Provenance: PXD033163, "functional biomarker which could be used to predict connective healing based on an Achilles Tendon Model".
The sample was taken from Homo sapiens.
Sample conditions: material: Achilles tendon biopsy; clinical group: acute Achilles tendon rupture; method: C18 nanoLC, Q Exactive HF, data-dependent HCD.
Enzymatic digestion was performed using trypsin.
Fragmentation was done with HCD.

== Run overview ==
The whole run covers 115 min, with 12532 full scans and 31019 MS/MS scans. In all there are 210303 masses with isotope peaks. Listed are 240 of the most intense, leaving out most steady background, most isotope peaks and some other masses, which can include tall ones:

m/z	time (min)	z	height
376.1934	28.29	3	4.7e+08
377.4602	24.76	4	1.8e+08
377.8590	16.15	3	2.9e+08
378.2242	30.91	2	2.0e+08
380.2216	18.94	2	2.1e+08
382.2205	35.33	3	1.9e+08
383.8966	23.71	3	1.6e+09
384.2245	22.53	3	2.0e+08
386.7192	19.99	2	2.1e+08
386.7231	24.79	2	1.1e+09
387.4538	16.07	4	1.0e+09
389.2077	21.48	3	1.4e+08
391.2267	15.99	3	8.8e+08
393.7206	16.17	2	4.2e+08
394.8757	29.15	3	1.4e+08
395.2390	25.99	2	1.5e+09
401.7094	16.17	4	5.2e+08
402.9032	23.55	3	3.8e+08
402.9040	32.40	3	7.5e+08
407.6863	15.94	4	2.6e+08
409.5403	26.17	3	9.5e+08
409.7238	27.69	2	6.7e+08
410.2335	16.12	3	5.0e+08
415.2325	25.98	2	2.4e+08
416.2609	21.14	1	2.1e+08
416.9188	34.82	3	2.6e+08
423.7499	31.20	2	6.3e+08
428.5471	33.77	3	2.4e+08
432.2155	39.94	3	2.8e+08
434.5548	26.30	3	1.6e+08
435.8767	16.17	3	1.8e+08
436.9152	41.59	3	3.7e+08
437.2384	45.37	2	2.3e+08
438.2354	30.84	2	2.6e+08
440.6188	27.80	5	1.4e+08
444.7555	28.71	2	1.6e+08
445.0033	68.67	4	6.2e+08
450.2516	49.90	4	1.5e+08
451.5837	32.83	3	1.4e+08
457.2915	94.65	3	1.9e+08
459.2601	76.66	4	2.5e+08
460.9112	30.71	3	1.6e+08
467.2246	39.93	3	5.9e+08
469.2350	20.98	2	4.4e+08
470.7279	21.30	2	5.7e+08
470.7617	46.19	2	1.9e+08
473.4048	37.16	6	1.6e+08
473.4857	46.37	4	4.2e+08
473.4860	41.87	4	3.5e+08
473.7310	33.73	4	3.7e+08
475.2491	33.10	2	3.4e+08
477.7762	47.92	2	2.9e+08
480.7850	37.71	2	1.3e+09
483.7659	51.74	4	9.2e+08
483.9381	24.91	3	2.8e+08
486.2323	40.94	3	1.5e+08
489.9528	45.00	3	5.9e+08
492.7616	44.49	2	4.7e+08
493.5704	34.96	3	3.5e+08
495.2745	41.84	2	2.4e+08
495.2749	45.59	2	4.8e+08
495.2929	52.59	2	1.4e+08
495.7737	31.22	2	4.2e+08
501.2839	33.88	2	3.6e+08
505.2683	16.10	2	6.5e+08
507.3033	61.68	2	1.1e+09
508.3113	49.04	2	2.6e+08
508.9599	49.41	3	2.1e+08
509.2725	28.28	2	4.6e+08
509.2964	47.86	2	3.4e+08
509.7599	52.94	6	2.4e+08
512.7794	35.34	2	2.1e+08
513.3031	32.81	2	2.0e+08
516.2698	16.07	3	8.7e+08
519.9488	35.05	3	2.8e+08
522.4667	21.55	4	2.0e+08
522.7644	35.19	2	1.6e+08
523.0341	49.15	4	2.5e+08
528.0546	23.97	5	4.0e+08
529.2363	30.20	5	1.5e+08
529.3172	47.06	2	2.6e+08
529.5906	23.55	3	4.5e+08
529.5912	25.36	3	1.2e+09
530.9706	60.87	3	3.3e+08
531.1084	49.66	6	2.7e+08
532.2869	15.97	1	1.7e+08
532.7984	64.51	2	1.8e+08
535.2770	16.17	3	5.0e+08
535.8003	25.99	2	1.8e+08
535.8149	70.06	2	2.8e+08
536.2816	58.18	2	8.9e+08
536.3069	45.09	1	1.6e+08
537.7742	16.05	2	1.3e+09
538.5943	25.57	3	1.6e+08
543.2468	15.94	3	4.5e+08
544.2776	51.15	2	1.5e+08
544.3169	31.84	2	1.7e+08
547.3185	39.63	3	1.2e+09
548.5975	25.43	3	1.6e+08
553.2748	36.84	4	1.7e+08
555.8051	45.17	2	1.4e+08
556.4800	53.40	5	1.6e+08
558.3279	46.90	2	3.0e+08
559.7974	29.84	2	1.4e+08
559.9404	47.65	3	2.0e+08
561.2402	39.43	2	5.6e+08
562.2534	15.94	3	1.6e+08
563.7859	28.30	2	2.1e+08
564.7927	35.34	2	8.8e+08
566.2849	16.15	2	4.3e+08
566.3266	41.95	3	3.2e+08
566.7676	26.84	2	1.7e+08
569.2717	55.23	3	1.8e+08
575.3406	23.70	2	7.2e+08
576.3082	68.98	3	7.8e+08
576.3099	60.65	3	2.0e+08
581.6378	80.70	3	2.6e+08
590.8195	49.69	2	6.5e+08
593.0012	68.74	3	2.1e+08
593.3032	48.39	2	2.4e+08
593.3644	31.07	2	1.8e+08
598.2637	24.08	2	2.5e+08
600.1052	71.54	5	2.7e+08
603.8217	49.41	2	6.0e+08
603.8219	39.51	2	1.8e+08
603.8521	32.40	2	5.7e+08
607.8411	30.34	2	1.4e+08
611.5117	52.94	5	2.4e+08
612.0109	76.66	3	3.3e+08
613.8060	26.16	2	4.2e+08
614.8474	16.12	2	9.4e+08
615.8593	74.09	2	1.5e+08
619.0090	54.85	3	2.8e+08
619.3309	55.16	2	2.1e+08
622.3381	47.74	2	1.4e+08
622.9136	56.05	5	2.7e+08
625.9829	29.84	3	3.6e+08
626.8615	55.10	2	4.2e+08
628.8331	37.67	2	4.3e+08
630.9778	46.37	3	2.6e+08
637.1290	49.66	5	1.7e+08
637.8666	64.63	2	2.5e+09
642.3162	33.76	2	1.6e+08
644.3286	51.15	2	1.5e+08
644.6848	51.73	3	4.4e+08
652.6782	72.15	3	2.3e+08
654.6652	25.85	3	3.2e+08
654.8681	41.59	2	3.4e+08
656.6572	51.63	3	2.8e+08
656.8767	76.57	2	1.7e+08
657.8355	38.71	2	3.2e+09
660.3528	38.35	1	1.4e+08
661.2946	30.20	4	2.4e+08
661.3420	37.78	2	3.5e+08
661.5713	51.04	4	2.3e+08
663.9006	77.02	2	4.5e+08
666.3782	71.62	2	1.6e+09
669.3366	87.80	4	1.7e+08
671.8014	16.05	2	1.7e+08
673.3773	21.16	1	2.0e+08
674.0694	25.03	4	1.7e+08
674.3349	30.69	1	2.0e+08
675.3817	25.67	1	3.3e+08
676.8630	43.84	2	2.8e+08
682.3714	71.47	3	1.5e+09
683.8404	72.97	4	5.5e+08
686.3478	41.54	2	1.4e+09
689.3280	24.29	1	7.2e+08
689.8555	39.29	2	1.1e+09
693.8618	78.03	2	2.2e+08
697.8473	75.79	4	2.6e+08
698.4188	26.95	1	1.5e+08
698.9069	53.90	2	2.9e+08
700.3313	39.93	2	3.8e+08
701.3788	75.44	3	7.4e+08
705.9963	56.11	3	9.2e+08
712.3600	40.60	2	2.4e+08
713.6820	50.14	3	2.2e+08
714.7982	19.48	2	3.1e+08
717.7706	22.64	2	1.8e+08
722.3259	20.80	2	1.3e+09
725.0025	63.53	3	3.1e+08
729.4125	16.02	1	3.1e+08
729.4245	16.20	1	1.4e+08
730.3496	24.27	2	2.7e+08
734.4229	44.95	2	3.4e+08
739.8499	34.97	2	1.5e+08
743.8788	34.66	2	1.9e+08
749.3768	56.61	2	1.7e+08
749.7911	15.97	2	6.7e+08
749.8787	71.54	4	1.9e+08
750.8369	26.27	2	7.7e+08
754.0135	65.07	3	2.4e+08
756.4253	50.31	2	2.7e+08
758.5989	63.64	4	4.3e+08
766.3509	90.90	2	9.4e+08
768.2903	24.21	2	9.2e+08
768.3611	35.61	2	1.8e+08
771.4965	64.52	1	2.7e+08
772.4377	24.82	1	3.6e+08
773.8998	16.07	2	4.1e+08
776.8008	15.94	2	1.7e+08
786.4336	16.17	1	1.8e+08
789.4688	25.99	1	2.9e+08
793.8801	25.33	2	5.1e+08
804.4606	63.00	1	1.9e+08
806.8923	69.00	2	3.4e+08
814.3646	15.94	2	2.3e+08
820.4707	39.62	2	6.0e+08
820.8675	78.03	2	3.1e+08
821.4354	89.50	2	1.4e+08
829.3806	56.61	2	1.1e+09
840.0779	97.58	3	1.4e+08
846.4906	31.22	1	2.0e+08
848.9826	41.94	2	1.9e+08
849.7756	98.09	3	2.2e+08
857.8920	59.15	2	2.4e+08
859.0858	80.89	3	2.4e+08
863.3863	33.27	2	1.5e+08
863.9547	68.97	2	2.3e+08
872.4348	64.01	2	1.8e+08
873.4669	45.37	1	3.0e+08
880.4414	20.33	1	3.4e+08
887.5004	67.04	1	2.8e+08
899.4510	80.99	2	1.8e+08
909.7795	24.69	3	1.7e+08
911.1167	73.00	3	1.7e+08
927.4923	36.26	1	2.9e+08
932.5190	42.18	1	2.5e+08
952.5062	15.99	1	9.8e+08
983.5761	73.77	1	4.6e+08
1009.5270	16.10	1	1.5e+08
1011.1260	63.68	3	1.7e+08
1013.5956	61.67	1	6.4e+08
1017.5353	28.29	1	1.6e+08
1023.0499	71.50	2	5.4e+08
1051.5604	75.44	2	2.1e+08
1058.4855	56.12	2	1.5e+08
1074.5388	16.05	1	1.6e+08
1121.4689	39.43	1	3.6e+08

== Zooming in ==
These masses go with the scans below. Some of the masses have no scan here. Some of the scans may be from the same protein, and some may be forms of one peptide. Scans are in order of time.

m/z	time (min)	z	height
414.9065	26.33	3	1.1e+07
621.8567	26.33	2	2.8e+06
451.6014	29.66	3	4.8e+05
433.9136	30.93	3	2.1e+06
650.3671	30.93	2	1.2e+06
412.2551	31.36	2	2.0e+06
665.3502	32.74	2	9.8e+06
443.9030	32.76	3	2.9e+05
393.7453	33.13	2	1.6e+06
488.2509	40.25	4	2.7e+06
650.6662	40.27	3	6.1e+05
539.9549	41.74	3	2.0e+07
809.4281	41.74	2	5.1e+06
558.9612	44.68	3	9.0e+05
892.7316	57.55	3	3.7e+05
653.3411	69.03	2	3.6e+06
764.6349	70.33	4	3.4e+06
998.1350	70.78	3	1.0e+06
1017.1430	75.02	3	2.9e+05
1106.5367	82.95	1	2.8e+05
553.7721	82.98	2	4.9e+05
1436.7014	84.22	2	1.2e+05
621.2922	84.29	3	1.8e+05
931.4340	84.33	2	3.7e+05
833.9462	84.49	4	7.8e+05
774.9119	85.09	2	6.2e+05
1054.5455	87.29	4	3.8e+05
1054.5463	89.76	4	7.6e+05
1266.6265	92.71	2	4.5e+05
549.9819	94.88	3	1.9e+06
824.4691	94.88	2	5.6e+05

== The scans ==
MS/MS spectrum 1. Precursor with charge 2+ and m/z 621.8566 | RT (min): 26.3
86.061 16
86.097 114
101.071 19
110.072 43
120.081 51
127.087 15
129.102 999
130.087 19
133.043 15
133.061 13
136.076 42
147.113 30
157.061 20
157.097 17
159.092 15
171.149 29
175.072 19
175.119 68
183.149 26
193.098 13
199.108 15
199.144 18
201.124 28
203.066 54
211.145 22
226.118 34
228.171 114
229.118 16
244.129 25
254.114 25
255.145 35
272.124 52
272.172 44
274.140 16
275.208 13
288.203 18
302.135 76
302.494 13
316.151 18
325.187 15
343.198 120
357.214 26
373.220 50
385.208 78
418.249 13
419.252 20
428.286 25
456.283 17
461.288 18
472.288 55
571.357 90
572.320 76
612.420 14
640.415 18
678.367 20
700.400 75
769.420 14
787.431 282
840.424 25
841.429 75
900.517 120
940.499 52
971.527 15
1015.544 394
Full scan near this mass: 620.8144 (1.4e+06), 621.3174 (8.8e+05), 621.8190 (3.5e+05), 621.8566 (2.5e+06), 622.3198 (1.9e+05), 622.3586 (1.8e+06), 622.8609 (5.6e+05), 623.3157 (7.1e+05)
ID: VKDISEVVTPR - very high
Fragment ions: y9 at 1015.54; y7 at 787.43; y8 at 900.52; b3 at 343.20; b2 at 228.17; Imm-L/I at 86.10; y5 at 571.36; y10²⁺ at 572.32; y6 at 700.40; y1 at 175.12; y4 at 472.29; y3 at 373.22; y2 at 272.17; y2-NH3 at 255.15; int. VV-CO at 171.15; int. IS at 201.12; int. KDI at 357.21; a4 at 428.29; int. KD at 244.13; b2-NH3 at 211.15; int. DIS at 316.15; int. VV at 199.14; b4 at 456.28; int. DI at 229.12; int. TP at 199.11; b3-H2O at 325.19; y7-H2O at 769.42

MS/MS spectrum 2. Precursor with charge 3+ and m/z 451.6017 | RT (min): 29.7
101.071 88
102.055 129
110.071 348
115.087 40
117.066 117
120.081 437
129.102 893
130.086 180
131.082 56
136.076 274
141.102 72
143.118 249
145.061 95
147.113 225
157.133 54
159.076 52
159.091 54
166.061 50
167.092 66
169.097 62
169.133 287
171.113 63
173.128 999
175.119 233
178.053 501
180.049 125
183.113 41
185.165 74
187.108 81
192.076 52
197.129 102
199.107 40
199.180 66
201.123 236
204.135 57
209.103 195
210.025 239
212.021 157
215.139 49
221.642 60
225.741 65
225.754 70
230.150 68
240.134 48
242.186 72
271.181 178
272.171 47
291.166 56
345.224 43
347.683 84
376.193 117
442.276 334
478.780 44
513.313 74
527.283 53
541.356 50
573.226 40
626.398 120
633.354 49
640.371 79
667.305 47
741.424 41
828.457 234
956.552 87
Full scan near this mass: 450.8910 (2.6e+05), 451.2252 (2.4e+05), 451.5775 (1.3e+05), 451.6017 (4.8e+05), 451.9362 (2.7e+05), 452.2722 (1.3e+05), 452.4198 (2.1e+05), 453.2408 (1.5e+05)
ID: SIPVKSDIAPVAR - very high
Fragment ions: a2 at 173.13; y4 at 442.28; b2 at 201.12; y8 at 828.46; y1 at 175.12; y6 at 626.40; y9 at 956.55; y5 at 513.31; y4²⁺ at 221.64; int. PVKSD at 527.28; y9²⁺ at 478.78; y3 at 345.22; y7 at 741.42; b2-H2O at 183.11

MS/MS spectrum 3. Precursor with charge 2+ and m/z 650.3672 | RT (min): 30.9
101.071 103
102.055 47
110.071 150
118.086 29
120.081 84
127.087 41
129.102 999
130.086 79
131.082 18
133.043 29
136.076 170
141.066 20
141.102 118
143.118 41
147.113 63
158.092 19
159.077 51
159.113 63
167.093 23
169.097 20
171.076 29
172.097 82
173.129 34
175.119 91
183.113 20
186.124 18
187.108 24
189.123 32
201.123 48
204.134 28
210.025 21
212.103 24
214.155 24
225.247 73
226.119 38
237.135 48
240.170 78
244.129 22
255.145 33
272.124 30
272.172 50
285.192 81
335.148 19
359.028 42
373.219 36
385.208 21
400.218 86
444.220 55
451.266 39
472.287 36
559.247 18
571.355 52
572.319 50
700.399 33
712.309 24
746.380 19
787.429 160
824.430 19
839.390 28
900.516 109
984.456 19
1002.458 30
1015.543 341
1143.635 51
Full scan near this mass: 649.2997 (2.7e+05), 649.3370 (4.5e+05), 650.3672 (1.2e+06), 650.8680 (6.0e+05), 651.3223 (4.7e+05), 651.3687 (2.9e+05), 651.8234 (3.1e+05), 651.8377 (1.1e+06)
Relative to scan 1, the neutral mass is about 57.02 Da heavier. Shared peaks include that scan's y3, y4, y5, y6, y7, y8, y9 and y10²⁺. Shifted by that mass: that scan's b2 to 285.19, b3 to 400.22.
ID: (cam)-VKDISEVVTPR - high
Fragment ions: a1 at 129.10; y9 at 1015.54; y7 at 787.43; y8 at 900.52; y1 at 175.12; b3 at 400.22; b2 at 285.19; y5 at 571.36; y10 at 1143.64; y10²⁺ at 572.32; y2 at 272.17; int. IS at 201.12; Imm-E at 102.06; y3 at 373.22; y4 at 472.29; int. IS-CO at 173.13; y2-NH3 at 255.15; y6 at 700.40; int. KD at 244.13; int. IS-H2O at 183.11; y1-NH3 at 158.09

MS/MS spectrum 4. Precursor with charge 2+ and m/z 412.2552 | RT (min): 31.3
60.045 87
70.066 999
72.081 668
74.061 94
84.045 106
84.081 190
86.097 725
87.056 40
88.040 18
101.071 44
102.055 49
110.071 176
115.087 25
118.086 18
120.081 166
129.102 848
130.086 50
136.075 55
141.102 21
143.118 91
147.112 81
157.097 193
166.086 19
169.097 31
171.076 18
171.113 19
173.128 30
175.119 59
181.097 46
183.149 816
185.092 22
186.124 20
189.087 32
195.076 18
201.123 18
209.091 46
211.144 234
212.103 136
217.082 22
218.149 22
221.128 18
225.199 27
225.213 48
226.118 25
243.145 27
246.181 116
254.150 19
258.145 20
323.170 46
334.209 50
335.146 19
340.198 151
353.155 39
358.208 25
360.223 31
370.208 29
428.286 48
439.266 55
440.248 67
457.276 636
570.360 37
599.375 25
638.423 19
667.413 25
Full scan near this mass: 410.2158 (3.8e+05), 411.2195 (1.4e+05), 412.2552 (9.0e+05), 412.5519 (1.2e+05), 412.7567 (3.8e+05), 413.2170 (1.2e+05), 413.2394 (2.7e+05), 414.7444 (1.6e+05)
ID: GVPIPNKV - very high
Fragment ions: Imm-P at 70.07; a2 at 129.10; int. PI-CO at 183.15; Imm-L/I at 86.10; Imm-V at 72.08; y4 at 457.28; int. PI at 211.14; b2 at 157.10; Imm-K-NH3 at 84.08; int. PNK at 340.20; int. PN at 212.10; y2 at 246.18; y4-NH3 at 440.25; y4-H2O at 439.27; y6²⁺ at 334.21; Imm-N at 87.06; y5 at 570.36; y3 at 360.22; int. NK at 243.15; y6 at 667.41; b3 at 254.15; y1 at 118.09

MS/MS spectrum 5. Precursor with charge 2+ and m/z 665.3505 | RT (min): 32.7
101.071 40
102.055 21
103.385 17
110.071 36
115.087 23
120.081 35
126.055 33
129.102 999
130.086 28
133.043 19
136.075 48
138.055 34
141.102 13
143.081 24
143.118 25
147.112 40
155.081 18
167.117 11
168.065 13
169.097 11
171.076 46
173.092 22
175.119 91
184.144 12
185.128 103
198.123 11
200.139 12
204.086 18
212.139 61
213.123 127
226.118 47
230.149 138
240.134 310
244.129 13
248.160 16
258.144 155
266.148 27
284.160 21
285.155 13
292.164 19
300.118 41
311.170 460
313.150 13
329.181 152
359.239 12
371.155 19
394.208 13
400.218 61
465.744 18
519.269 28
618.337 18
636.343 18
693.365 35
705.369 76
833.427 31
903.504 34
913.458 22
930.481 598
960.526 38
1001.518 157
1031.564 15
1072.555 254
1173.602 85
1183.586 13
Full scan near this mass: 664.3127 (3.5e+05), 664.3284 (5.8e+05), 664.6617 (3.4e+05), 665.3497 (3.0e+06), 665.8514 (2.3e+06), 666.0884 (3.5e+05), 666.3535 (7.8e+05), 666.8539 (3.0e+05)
ID: (cam)-VTAAPQSVC(cam)ALR - high
Fragment ions: a1 at 129.10; y8 at 930.48; b3-H2O at 311.17; b2-H2O at 240.13; y10 at 1072.56; y9 at 1001.52; b2 at 258.14; b3 at 329.18; a2 at 230.15; int. AL at 185.13; y1 at 175.12; y11 at 1173.60; y6 at 705.37; b4 at 400.22; int. PQ at 226.12; Imm-Q at 101.07; y7 at 833.43; y4 at 519.27; int. AA at 143.08; int. AA-CO at 115.09; int. TA at 173.09; y8-NH3 at 913.46; Imm-C(cam) at 133.04; y5 at 618.34; y8²⁺ at 465.74; int. TA-H2O at 155.08; int. TAA at 244.13; int. PQS at 313.15; int. AP-CO at 141.10; y3 at 359.24; int. AP at 169.10; int. PQ-CO at 198.12

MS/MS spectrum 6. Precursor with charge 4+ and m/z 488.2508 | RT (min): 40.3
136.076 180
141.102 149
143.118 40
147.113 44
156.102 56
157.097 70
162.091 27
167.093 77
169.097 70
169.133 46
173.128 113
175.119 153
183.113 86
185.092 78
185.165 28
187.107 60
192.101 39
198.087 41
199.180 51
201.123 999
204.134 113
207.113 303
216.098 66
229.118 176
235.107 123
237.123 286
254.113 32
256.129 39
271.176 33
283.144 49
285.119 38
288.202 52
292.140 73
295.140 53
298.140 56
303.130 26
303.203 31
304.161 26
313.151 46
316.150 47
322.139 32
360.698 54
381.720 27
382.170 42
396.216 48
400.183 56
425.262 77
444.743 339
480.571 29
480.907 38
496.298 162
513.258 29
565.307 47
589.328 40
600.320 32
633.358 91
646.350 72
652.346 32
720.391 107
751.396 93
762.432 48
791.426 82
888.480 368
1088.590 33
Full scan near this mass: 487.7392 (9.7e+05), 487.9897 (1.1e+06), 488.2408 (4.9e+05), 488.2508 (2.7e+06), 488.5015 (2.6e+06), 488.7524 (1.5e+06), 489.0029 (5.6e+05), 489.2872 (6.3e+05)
ID: DLSFSPSQSLPASHAHLR - very high
Fragment ions: a2 at 201.12; y8 at 888.48; y8²⁺ at 444.74; int. SF-CO at 207.11; b2 at 229.12; y4 at 496.30; y1 at 175.12; int. PA-CO at 141.10; int. SF at 235.11; y6 at 720.39; y5 at 633.36; y7 at 791.43; int. SP at 185.09; y3 at 425.26; int. PA at 169.10; int. SP-CO at 157.10; int. SQ at 216.10; b3-H2O at 298.14; int. SPSQ at 400.18; y6²⁺ at 360.70; int. PSQ-H2O at 295.14; y2 at 288.20; y7²⁺ at 396.22; b3 at 316.15; int. PSQ at 313.15; int. SQ-H2O at 198.09; int. PAS at 256.13; int. SQS-H2O at 285.12; y2-NH3 at 271.18; y10 at 1088.59; y12²⁺ at 652.35; y11-NH3²⁺ at 600.32; int. SFS at 322.14; int. SQS at 303.13

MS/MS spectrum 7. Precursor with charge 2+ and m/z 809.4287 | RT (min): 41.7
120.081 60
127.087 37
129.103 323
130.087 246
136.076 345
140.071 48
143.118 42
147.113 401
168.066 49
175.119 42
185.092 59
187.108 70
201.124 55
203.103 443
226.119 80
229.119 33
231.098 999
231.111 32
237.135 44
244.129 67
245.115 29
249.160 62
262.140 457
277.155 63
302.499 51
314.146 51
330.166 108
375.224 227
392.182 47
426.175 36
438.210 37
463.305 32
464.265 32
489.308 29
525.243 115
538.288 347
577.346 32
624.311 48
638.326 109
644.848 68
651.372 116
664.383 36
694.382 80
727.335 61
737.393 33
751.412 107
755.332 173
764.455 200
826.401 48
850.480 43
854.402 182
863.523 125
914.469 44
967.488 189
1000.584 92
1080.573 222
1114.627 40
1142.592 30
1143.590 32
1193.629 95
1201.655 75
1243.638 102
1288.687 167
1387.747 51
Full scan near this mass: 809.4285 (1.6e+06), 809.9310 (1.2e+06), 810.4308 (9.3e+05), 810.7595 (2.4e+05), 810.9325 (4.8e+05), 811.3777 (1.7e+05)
ID: TEVSSNHVLIYLDK - very high
Fragment ions: b2 at 231.10; y2 at 262.14; a2 at 203.10; y1 at 147.11; y4 at 538.29; Imm-Y at 136.08; y1-H2O at 129.10; y1-NH3 at 130.09; y3 at 375.22; b10 at 1080.57; y6 at 764.46; b9 at 967.49; b8 at 854.40; b7 at 755.33; y11 at 1288.69; y7 at 863.52; y5 at 651.37; b3 at 330.17; b11 at 1243.64; y8 at 1000.58; y12²⁺ at 694.38; y10 at 1201.66; int. VS at 187.11; y11²⁺ at 644.85; y2-H2O at 244.13; int. IY at 277.16; int. IY-CO at 249.16; a7 at 727.34; int. EV-CO at 201.12; y12 at 1387.75; a8 at 826.40; int. YLD at 392.18; int. HV at 237.14; y9 at 1114.63; int. SNHV at 438.21; int. SSNH at 426.18; int. EV at 229.12; int. HVLI at 463.31; int. NHVL at 464.27; int. VLIY at 489.31; y2-NH3 at 245.12

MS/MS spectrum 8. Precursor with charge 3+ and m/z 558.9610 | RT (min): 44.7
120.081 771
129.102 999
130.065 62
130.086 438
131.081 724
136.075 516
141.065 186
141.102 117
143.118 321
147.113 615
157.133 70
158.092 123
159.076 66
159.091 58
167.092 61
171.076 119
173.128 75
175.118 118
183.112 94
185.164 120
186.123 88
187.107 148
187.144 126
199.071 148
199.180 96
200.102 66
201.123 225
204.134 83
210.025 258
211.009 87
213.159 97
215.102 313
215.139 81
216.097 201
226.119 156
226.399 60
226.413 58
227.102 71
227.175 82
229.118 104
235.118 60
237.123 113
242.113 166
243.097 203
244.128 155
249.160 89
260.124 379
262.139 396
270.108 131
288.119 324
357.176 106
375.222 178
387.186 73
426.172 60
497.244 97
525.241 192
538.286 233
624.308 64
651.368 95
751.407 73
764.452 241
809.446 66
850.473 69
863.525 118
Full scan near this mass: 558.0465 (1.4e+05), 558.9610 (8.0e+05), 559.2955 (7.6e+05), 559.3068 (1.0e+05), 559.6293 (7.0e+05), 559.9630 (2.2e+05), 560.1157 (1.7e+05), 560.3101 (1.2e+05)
Compared with scan 7, the neutral mass is about 57.02 Da heavier. Shared peaks include that scan's y1, y2, y3, y4, y5, y6 and y7. Moved by the same mass: scan 7's b2 to 288.12, b3 to 387.19.
ID: (cam)-TEVSSNHVLIYLDK - high
Fragment ions: y1-H2O at 129.10; a1 at 131.08; y1 at 147.11; Imm-Y at 136.08; y1-NH3 at 130.09; y2 at 262.14; a2 at 260.12; b2 at 288.12; y6 at 764.45; y4 at 538.29; y3 at 375.22; y2-H2O at 244.13; b2-H2O at 270.11; y7 at 863.53; y5 at 651.37; b3 at 387.19; b1 at 159.08; int. SSNH at 426.17

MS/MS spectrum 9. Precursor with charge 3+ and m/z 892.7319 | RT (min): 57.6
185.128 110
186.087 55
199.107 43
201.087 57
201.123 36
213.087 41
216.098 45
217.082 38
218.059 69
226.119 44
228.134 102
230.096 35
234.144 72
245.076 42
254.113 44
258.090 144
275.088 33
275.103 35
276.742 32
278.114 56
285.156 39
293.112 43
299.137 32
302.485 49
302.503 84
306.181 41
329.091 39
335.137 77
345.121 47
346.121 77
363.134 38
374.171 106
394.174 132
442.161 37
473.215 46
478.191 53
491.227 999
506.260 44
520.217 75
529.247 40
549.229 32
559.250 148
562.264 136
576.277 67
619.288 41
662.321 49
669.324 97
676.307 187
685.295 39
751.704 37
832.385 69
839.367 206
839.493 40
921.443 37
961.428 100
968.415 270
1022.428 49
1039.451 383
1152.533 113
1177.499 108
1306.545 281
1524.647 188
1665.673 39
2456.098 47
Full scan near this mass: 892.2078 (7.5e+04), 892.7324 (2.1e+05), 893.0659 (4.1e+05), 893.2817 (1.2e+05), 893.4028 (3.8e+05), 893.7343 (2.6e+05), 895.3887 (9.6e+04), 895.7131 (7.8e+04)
ID: KVYDYYETDEFAIAEYNAPC(cam)SK - very high
Fragment ions: y4 at 491.23; y9 at 1039.45; b10 at 1306.55; y8 at 968.42; y7 at 839.37; b12 at 1524.65; y6 at 676.31; int. PC(cam) at 258.09; y5 at 562.26; y3 at 394.17; y10 at 1152.53; int. AI at 185.13; b9 at 1177.50; b7 at 961.43; b5 at 669.32; int. ETD at 346.12; y2 at 234.14; b6 at 832.39; int. AE at 201.09; int. YN at 278.11; int. NA at 186.09; int. AEYN at 478.19; y9-NH3 at 1022.43; int. PC(cam)S at 345.12; y4-H2O at 473.22; b4 at 506.26; int. YE at 293.11; int. DE at 245.08; int. TD at 217.08; int. YDY at 442.16; int. PC(cam)-CO at 230.10; int. YE-H2O at 275.10

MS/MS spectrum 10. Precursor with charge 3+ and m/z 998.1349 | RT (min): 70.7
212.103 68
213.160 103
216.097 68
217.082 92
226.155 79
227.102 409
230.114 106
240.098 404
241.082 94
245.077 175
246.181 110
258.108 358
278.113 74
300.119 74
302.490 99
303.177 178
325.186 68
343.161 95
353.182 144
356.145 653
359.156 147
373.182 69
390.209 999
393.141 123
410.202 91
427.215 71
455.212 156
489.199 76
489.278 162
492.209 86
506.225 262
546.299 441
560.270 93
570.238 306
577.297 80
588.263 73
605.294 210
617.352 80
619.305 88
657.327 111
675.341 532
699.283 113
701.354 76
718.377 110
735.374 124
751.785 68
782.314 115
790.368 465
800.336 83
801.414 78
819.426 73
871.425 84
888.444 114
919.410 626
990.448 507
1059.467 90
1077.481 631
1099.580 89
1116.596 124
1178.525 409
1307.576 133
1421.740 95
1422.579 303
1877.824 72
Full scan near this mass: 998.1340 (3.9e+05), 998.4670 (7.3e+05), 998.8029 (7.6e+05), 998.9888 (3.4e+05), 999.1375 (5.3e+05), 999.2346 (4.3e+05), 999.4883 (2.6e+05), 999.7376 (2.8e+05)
ID: VLDNYLTSPLPEEVDETSAEDEGVSQR - very high
Fragment ions: y3 at 390.21; int. PEE at 356.15; y10 at 1077.48; y8 at 919.41; y6 at 675.34; y9 at 990.45; y7 at 790.37; y5 at 546.30; int. PE at 227.10; y11 at 1178.53; int. PEEVD at 570.24; int. LDNY at 506.23; b5 at 605.29; y2 at 303.18; int. DE at 245.08; y4 at 489.28; int. PEEV at 455.21; y12 at 1307.58; b10 at 1116.60; int. DNY at 393.14; b8-H2O at 888.44; int. PEEVDE at 699.28; y6-H2O at 657.33; b6 at 718.38; b2 at 213.16; int. LDN at 343.16; int. DE-CO at 217.08; y10-H2O at 1059.47; a5 at 577.30; b7-H2O at 801.41; b6-NH3 at 701.35; int. NY at 278.11; b5-NH3 at 588.26; b7 at 819.43; y3-NH3 at 373.18; int. SQ at 216.10

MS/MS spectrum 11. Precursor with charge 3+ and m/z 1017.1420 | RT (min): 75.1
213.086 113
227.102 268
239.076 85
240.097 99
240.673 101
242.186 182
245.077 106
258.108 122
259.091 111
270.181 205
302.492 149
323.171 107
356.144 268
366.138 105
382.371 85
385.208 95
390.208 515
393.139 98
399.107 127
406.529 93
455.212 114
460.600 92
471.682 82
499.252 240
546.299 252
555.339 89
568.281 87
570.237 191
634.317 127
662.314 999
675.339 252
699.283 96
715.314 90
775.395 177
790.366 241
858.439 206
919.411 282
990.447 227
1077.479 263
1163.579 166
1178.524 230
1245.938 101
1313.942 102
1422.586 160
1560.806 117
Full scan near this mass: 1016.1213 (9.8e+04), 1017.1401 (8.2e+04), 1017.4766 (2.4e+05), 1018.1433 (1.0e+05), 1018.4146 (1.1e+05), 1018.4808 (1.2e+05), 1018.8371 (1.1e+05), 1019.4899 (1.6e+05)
Relative to scan 10, the neutral mass is about 57.02 Da heavier. Shared peaks include that scan's y3, y5, y6, y7, y8, y9, y10 and y11. Shifted by that mass: that scan's b2 to 270.18, b5 to 662.31, b6 to 775.40.
ID: (cam)-VLDNYLTSPLPEEVDETSAEDEGVSQR - moderate
Fragment ions: b5 at 662.31; y3 at 390.21; y8 at 919.41; int. PE at 227.10; int. PEE at 356.14; y10 at 1077.48; y5 at 546.30; y6 at 675.34; y7 at 790.37; b4 at 499.25; y11 at 1178.52; y9 at 990.45; b7-H2O at 858.44; b2 at 270.18; int. PEEVD at 570.24; a2 at 242.19; b6 at 775.40; y13 at 1422.59; a5 at 634.32; int. PEEV at 455.21; int. EE at 259.09; int. DE at 245.08; int. DNY at 393.14; int. PEEVDE at 699.28; b3 at 385.21

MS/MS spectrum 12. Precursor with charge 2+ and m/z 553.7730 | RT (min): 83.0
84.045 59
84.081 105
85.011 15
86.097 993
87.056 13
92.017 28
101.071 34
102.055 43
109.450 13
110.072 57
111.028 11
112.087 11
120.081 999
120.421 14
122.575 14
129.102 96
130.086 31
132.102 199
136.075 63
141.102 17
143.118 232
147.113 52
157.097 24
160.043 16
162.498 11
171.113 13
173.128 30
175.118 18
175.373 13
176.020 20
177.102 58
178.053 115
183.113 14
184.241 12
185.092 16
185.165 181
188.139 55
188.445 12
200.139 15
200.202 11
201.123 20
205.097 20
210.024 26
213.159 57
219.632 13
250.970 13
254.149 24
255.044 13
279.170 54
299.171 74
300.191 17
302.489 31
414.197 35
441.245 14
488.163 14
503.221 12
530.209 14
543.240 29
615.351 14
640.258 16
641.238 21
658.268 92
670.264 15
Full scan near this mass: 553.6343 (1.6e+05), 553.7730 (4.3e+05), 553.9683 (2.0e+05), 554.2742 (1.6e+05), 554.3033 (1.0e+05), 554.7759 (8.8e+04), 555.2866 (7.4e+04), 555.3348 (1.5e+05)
ID: (cam)-LQDEDLGFL - high
Fragment ions: Imm-F at 120.08; Imm-L/I at 86.10; a1 at 143.12; y1 at 132.10; b5 at 658.27; b2 at 299.17; Imm-E-H2O at 84.05; int. GF-CO at 177.10; y2 at 279.17; Imm-E at 102.06; b3 at 414.20; Imm-Q at 101.07; b4 at 543.24; b5-NH3 at 641.24; int. GF at 205.10; b5-H2O at 640.26; int. QDED at 488.16; b1 at 171.11

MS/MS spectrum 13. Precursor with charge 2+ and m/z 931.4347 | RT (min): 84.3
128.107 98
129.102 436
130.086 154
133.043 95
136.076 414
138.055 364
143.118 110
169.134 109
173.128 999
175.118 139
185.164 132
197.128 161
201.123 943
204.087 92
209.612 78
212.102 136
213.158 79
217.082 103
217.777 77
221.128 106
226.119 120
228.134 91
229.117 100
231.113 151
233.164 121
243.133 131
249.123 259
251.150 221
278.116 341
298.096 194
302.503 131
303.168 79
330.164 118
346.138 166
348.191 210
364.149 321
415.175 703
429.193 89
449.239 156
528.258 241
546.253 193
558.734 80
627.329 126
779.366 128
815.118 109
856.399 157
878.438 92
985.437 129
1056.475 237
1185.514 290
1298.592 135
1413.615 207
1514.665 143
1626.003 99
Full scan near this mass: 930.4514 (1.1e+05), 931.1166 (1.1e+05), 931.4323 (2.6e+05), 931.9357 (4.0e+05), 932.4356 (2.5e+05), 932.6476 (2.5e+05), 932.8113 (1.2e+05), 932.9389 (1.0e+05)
ID: SLFTDLEAENDVLHC(cam)V - very high
Fragment ions: a2 at 173.13; b2 at 201.12; y3 at 415.18; y2 at 278.12; int. FTD at 364.15; y10 at 1185.51; int. FT at 249.12; y4 at 528.26; y9 at 1056.48; int. LH at 251.15; b3 at 348.19; y12 at 1413.62; int. HC(cam) at 298.10; b5-H2O at 546.25; int. FTD-H2O at 346.14; y7 at 856.40; b4 at 449.24; int. FT-H2O at 231.11; y13 at 1514.67; y11 at 1298.59; int. VL-CO at 185.16; int. LE at 243.13; y8 at 985.44; y5 at 627.33; int. TDL at 330.16; int. FT-CO at 221.13; int. TD at 217.08; int. DL at 229.12; Imm-C(cam) at 133.04; int. VL at 213.16

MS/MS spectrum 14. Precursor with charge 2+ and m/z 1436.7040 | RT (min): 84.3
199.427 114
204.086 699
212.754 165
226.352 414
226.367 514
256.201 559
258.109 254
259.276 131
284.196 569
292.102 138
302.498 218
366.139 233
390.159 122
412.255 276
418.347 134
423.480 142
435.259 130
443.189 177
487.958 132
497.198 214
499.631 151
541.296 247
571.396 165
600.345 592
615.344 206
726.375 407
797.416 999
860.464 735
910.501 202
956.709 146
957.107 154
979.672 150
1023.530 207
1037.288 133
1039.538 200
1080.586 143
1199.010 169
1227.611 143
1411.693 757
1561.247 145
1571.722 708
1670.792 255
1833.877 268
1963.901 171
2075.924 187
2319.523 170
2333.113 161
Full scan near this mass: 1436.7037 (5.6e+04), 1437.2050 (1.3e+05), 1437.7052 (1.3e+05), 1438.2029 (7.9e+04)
ID: (cam)-LLQEGQALEYVC(cam)PSGFYPYPVQTR - moderate
Fragment ions: b7 at 797.42; y12 at 1411.69; y7 at 860.46; y13 at 1571.72; y5 at 600.35; b2 at 284.20; a2 at 256.20; b6 at 726.38; b3 at 412.26; y15 at 1833.88; y14 at 1670.79; int. QE at 258.11; b4 at 541.30; y8 at 1023.53; b8 at 910.50; b9 at 1039.54; int. QEGQ at 443.19; y10 at 1227.61

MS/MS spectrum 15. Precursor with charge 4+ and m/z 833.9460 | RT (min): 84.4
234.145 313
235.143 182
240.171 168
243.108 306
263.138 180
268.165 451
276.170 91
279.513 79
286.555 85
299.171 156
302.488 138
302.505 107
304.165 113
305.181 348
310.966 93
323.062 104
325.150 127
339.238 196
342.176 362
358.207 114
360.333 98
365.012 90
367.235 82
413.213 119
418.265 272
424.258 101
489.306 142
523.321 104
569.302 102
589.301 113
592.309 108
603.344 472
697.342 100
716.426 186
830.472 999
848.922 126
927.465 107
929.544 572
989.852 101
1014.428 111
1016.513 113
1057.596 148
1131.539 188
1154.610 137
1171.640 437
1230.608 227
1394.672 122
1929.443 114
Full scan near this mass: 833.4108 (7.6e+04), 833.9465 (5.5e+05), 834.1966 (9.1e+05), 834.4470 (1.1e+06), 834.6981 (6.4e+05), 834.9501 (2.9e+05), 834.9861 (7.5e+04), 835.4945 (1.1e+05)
ID: KNPREDYLDVYVFGVGPLVNQVNINALASK - very high
Fragment ions: y8 at 830.47; y9 at 929.54; y6 at 603.34; int. GPL at 268.17; y11 at 1171.64; int. VNQ at 342.18; y3 at 305.18; y2 at 234.15; int. NQ at 243.11; y4 at 418.27; b10 at 1230.61; b9 at 1131.54; y7 at 716.43; int. VY-CO at 235.14; int. VY at 263.14; int. INA at 299.17; y10 at 1057.60; y5 at 489.31; y11-NH3 at 1154.61; b14²⁺ at 848.92; int. NINA at 413.21; b8 at 1016.51; b5-H2O²⁺ at 304.17; b11²⁺ at 697.34; int. VGPL at 367.24

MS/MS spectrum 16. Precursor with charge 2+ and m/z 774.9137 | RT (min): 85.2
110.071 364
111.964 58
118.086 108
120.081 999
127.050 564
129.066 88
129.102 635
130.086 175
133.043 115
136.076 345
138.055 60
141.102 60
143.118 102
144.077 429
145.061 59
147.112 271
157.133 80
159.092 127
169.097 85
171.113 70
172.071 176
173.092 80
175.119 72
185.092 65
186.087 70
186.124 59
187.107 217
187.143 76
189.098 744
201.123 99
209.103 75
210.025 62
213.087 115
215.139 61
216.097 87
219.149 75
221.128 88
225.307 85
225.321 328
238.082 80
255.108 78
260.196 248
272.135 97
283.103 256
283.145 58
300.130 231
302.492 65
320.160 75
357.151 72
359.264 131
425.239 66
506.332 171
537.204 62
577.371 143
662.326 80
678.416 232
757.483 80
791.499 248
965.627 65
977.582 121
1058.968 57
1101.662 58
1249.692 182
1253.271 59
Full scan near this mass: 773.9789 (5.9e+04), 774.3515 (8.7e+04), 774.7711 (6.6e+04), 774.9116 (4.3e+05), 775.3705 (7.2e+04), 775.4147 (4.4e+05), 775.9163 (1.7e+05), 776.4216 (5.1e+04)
ID: (cam)-NQGNTWLTAFVLK - high
Fragment ions: Imm-F at 120.08; y1-H2O at 129.10; a1 at 144.08; y1 at 147.11; b2-NH3 at 283.10; y7 at 791.50; y2 at 260.20; y6 at 678.42; b2 at 300.13; y11 at 1249.69; b1 at 172.07; y1-NH3 at 130.09; y4 at 506.33; y5 at 577.37; y3 at 359.26; Imm-W at 159.09; y8 at 977.58; a2 at 272.14; int. NT at 216.10; int. TA at 173.09; int. LT-CO at 187.14; int. TAF at 320.16; b3 at 357.15; int. QG at 186.09; int. LT at 215.14

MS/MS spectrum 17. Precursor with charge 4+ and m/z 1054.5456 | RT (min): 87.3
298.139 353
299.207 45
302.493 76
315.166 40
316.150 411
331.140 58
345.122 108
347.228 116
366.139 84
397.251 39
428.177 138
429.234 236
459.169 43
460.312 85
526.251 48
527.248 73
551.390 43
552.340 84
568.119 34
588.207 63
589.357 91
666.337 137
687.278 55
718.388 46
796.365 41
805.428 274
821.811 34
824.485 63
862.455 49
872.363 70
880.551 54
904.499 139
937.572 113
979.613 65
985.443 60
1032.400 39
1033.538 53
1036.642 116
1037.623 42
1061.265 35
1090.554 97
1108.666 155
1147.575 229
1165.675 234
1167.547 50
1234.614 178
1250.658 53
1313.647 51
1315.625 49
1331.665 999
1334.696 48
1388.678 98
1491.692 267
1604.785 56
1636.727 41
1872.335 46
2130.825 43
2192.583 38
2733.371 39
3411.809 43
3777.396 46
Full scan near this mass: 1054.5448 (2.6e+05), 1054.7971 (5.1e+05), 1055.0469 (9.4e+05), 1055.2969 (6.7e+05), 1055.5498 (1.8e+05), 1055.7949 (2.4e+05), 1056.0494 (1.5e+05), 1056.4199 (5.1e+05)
ID: DTVIK(cam)PLLVEPEGLEKETTFNSLLC(cam)PSGGEVSEELSLK - moderate
Fragment ions: y13 at 1331.67; b3 at 316.15; b3-H2O at 298.14; y7 at 805.43; y14 at 1491.69; b4 at 429.23; b10 at 1165.68; y11 at 1147.58; y12 at 1234.61; y8 at 904.50; int. PSGGE at 428.18; y13²⁺ at 666.34; b9 at 1036.64; y3 at 347.23; b8 at 937.57; int. C(cam)PS at 345.12; y10 at 1090.55; y5 at 589.36; y4 at 460.31; int. PLLVE at 552.34; int. PSGGEV at 527.25; b7 at 824.49; y15 at 1604.79; y9 at 1033.54; y13-H2O at 1313.65; int. PEGLE at 526.25; int. IK(cam) at 299.21; int. NSL at 315.17

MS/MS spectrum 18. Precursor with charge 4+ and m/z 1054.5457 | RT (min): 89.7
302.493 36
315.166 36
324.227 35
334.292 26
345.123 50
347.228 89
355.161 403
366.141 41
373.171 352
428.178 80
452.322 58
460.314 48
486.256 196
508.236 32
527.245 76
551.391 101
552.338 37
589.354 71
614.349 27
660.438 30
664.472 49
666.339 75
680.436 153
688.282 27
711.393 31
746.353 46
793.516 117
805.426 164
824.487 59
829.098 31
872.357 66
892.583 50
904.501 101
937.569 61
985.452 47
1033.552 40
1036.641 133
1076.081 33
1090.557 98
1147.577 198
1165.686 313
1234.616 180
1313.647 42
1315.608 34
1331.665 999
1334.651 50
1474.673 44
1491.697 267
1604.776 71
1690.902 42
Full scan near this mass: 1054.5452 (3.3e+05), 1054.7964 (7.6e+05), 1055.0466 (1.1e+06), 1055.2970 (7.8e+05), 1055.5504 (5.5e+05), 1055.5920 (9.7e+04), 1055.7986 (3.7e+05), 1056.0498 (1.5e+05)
ID: (cam)-DTVIKPLLVEPEGLEKETTFNSLLC(cam)PSGGEVSEELSLK - moderate
Fragment ions: y13 at 1331.67; b3-H2O at 355.16; b3 at 373.17; b10 at 1165.69; y14 at 1491.70; y11 at 1147.58; b4 at 486.26; y12 at 1234.62; y7 at 805.43; b9 at 1036.64; y8 at 904.50; y10 at 1090.56; y3 at 347.23; int. PSGGE at 428.18; int. PSGGEV at 527.25; y13²⁺ at 666.34; y15 at 1604.78; y5 at 589.35; b8 at 937.57; b7 at 824.49; int. IKPL at 452.32; int. C(cam)PS at 345.12; y4 at 460.31; y14²⁺ at 746.35; y14-NH3 at 1474.67; y13-H2O at 1313.65; b15 at 1690.90; y9 at 1033.55; int. PLLVE at 552.34; int. NSL at 315.17; int. PLL at 324.23; b6 at 711.39; b5 at 614.35

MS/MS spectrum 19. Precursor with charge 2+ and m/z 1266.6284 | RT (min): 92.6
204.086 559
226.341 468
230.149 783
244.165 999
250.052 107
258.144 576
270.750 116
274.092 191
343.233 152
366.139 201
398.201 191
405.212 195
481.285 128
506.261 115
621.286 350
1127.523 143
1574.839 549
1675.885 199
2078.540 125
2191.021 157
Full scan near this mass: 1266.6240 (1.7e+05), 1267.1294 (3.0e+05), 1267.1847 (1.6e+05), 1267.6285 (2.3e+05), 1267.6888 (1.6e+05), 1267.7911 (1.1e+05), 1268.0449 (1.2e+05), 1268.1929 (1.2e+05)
ID: (cam)-SLFTDLEAENDVLHC(cam)VAFAVPK - very low
Fragment ions: y2 at 244.17; a2 at 230.15; b2 at 258.14; b5 at 621.29; b3 at 405.21; y3 at 343.23; b4 at 506.26

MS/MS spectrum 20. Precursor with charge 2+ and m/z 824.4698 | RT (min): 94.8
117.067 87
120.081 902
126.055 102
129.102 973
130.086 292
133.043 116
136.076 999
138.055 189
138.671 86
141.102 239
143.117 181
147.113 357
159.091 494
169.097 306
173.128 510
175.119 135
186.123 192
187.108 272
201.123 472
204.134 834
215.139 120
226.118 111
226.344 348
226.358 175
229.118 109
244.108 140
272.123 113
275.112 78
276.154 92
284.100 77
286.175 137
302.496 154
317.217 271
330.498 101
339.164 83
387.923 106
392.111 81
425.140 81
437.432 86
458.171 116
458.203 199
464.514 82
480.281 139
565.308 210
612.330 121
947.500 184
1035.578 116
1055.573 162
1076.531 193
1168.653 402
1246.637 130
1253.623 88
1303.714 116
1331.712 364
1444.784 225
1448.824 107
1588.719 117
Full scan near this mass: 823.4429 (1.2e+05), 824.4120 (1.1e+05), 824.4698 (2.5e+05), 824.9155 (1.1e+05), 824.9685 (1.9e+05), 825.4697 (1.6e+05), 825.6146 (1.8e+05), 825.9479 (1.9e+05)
ID: TVIDEIRDLLYIGK - high
Fragment ions: Imm-Y at 136.08; y1-H2O at 129.10; y2 at 204.13; a2 at 173.13; b2 at 201.12; b10 at 1168.65; b11 at 1331.71; y1 at 147.11; y1-NH3 at 130.09; y2-NH3 at 187.11; y3 at 317.22; y2-H2O at 186.12; b9 at 1055.57; y4 at 480.28; a11 at 1303.71

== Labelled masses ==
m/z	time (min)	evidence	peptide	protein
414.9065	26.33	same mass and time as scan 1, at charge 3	VKDISEVVTPR	CFB
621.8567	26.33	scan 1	VKDISEVVTPR	CFB
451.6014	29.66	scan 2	SIPVKSDIAPVAR	A2M
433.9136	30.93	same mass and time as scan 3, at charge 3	(cam)-VKDISEVVTPR	CFB
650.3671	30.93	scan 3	(cam)-VKDISEVVTPR	CFB
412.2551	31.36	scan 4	GVPIPNKV	A2M
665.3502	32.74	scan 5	(cam)-VTAAPQSVC(cam)ALR	A2M
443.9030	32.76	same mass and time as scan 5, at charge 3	(cam)-VTAAPQSVC(cam)ALR	A2M
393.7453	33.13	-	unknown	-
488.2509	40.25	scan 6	DLSFSPSQSLPASHAHLR	A2M
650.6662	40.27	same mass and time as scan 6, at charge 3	DLSFSPSQSLPASHAHLR	A2M
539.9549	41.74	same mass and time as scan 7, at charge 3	TEVSSNHVLIYLDK	A2M
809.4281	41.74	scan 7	TEVSSNHVLIYLDK	A2M
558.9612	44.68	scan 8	(cam)-TEVSSNHVLIYLDK	A2M
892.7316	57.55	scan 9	KVYDYYETDEFAIAEYNAPC(cam)SK	A2M
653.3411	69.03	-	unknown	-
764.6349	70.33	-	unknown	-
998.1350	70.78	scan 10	VLDNYLTSPLPEEVDETSAEDEGVSQR	CLIC1
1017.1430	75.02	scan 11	(cam)-VLDNYLTSPLPEEVDETSAEDEGVSQR (uncertain)	CLIC1, if the peptide is right
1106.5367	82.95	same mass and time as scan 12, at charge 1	(cam)-LQDEDLGFL	CFB
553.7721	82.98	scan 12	(cam)-LQDEDLGFL	CFB
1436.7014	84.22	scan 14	(cam)-LLQEGQALEYVC(cam)PSGFYPYPVQTR (uncertain)	CFB, if the peptide is right
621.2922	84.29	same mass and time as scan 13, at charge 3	SLFTDLEAENDVLHC(cam)V	A2M
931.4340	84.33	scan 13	SLFTDLEAENDVLHC(cam)V	A2M
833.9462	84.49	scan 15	KNPREDYLDVYVFGVGPLVNQVNINALASK	CFB
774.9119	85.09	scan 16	(cam)-NQGNTWLTAFVLK	A2M (or a close relative)
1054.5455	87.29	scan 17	DTVIK(cam)PLLVEPEGLEKETTFNSLLC(cam)PSGGEVSEELSLK (uncertain)	A2M, if the peptide is right
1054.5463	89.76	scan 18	(cam)-DTVIKPLLVEPEGLEKETTFNSLLC(cam)PSGGEVSEELSLK (uncertain)	A2M, if the peptide is right
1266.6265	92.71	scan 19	(cam)-SLFTDLEAENDVLHC(cam)VAFAVPK (only a guess)	A2M, if the peptide is right
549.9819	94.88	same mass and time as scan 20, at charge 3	TVIDEIRDLLYIGK	CFB
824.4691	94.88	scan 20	TVIDEIRDLLYIGK	CFB

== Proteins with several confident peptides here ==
- Scans 1, 3, 12, 15 and 20: 4 peptides of Complement factor B (CFB, P00751). These scans cover residues 400-413, 416-445, 669-679 and 756-764 of its 764 residues. Scan 14 may belong here too.
- Scans 2, 4, 5, 6, 7, 8, 9, 13 and 16: 8 peptides of Alpha-2-macroglobulin (A2M, P01023). These scans cover residues 72-87, 376-383, 527-539, 569-598, 1035-1047, 1408-1421 and 1448-1469 of its 1474 residues. 1 of the peptides could also come from a close relative. Scans 17, 18 and 19 may belong here too.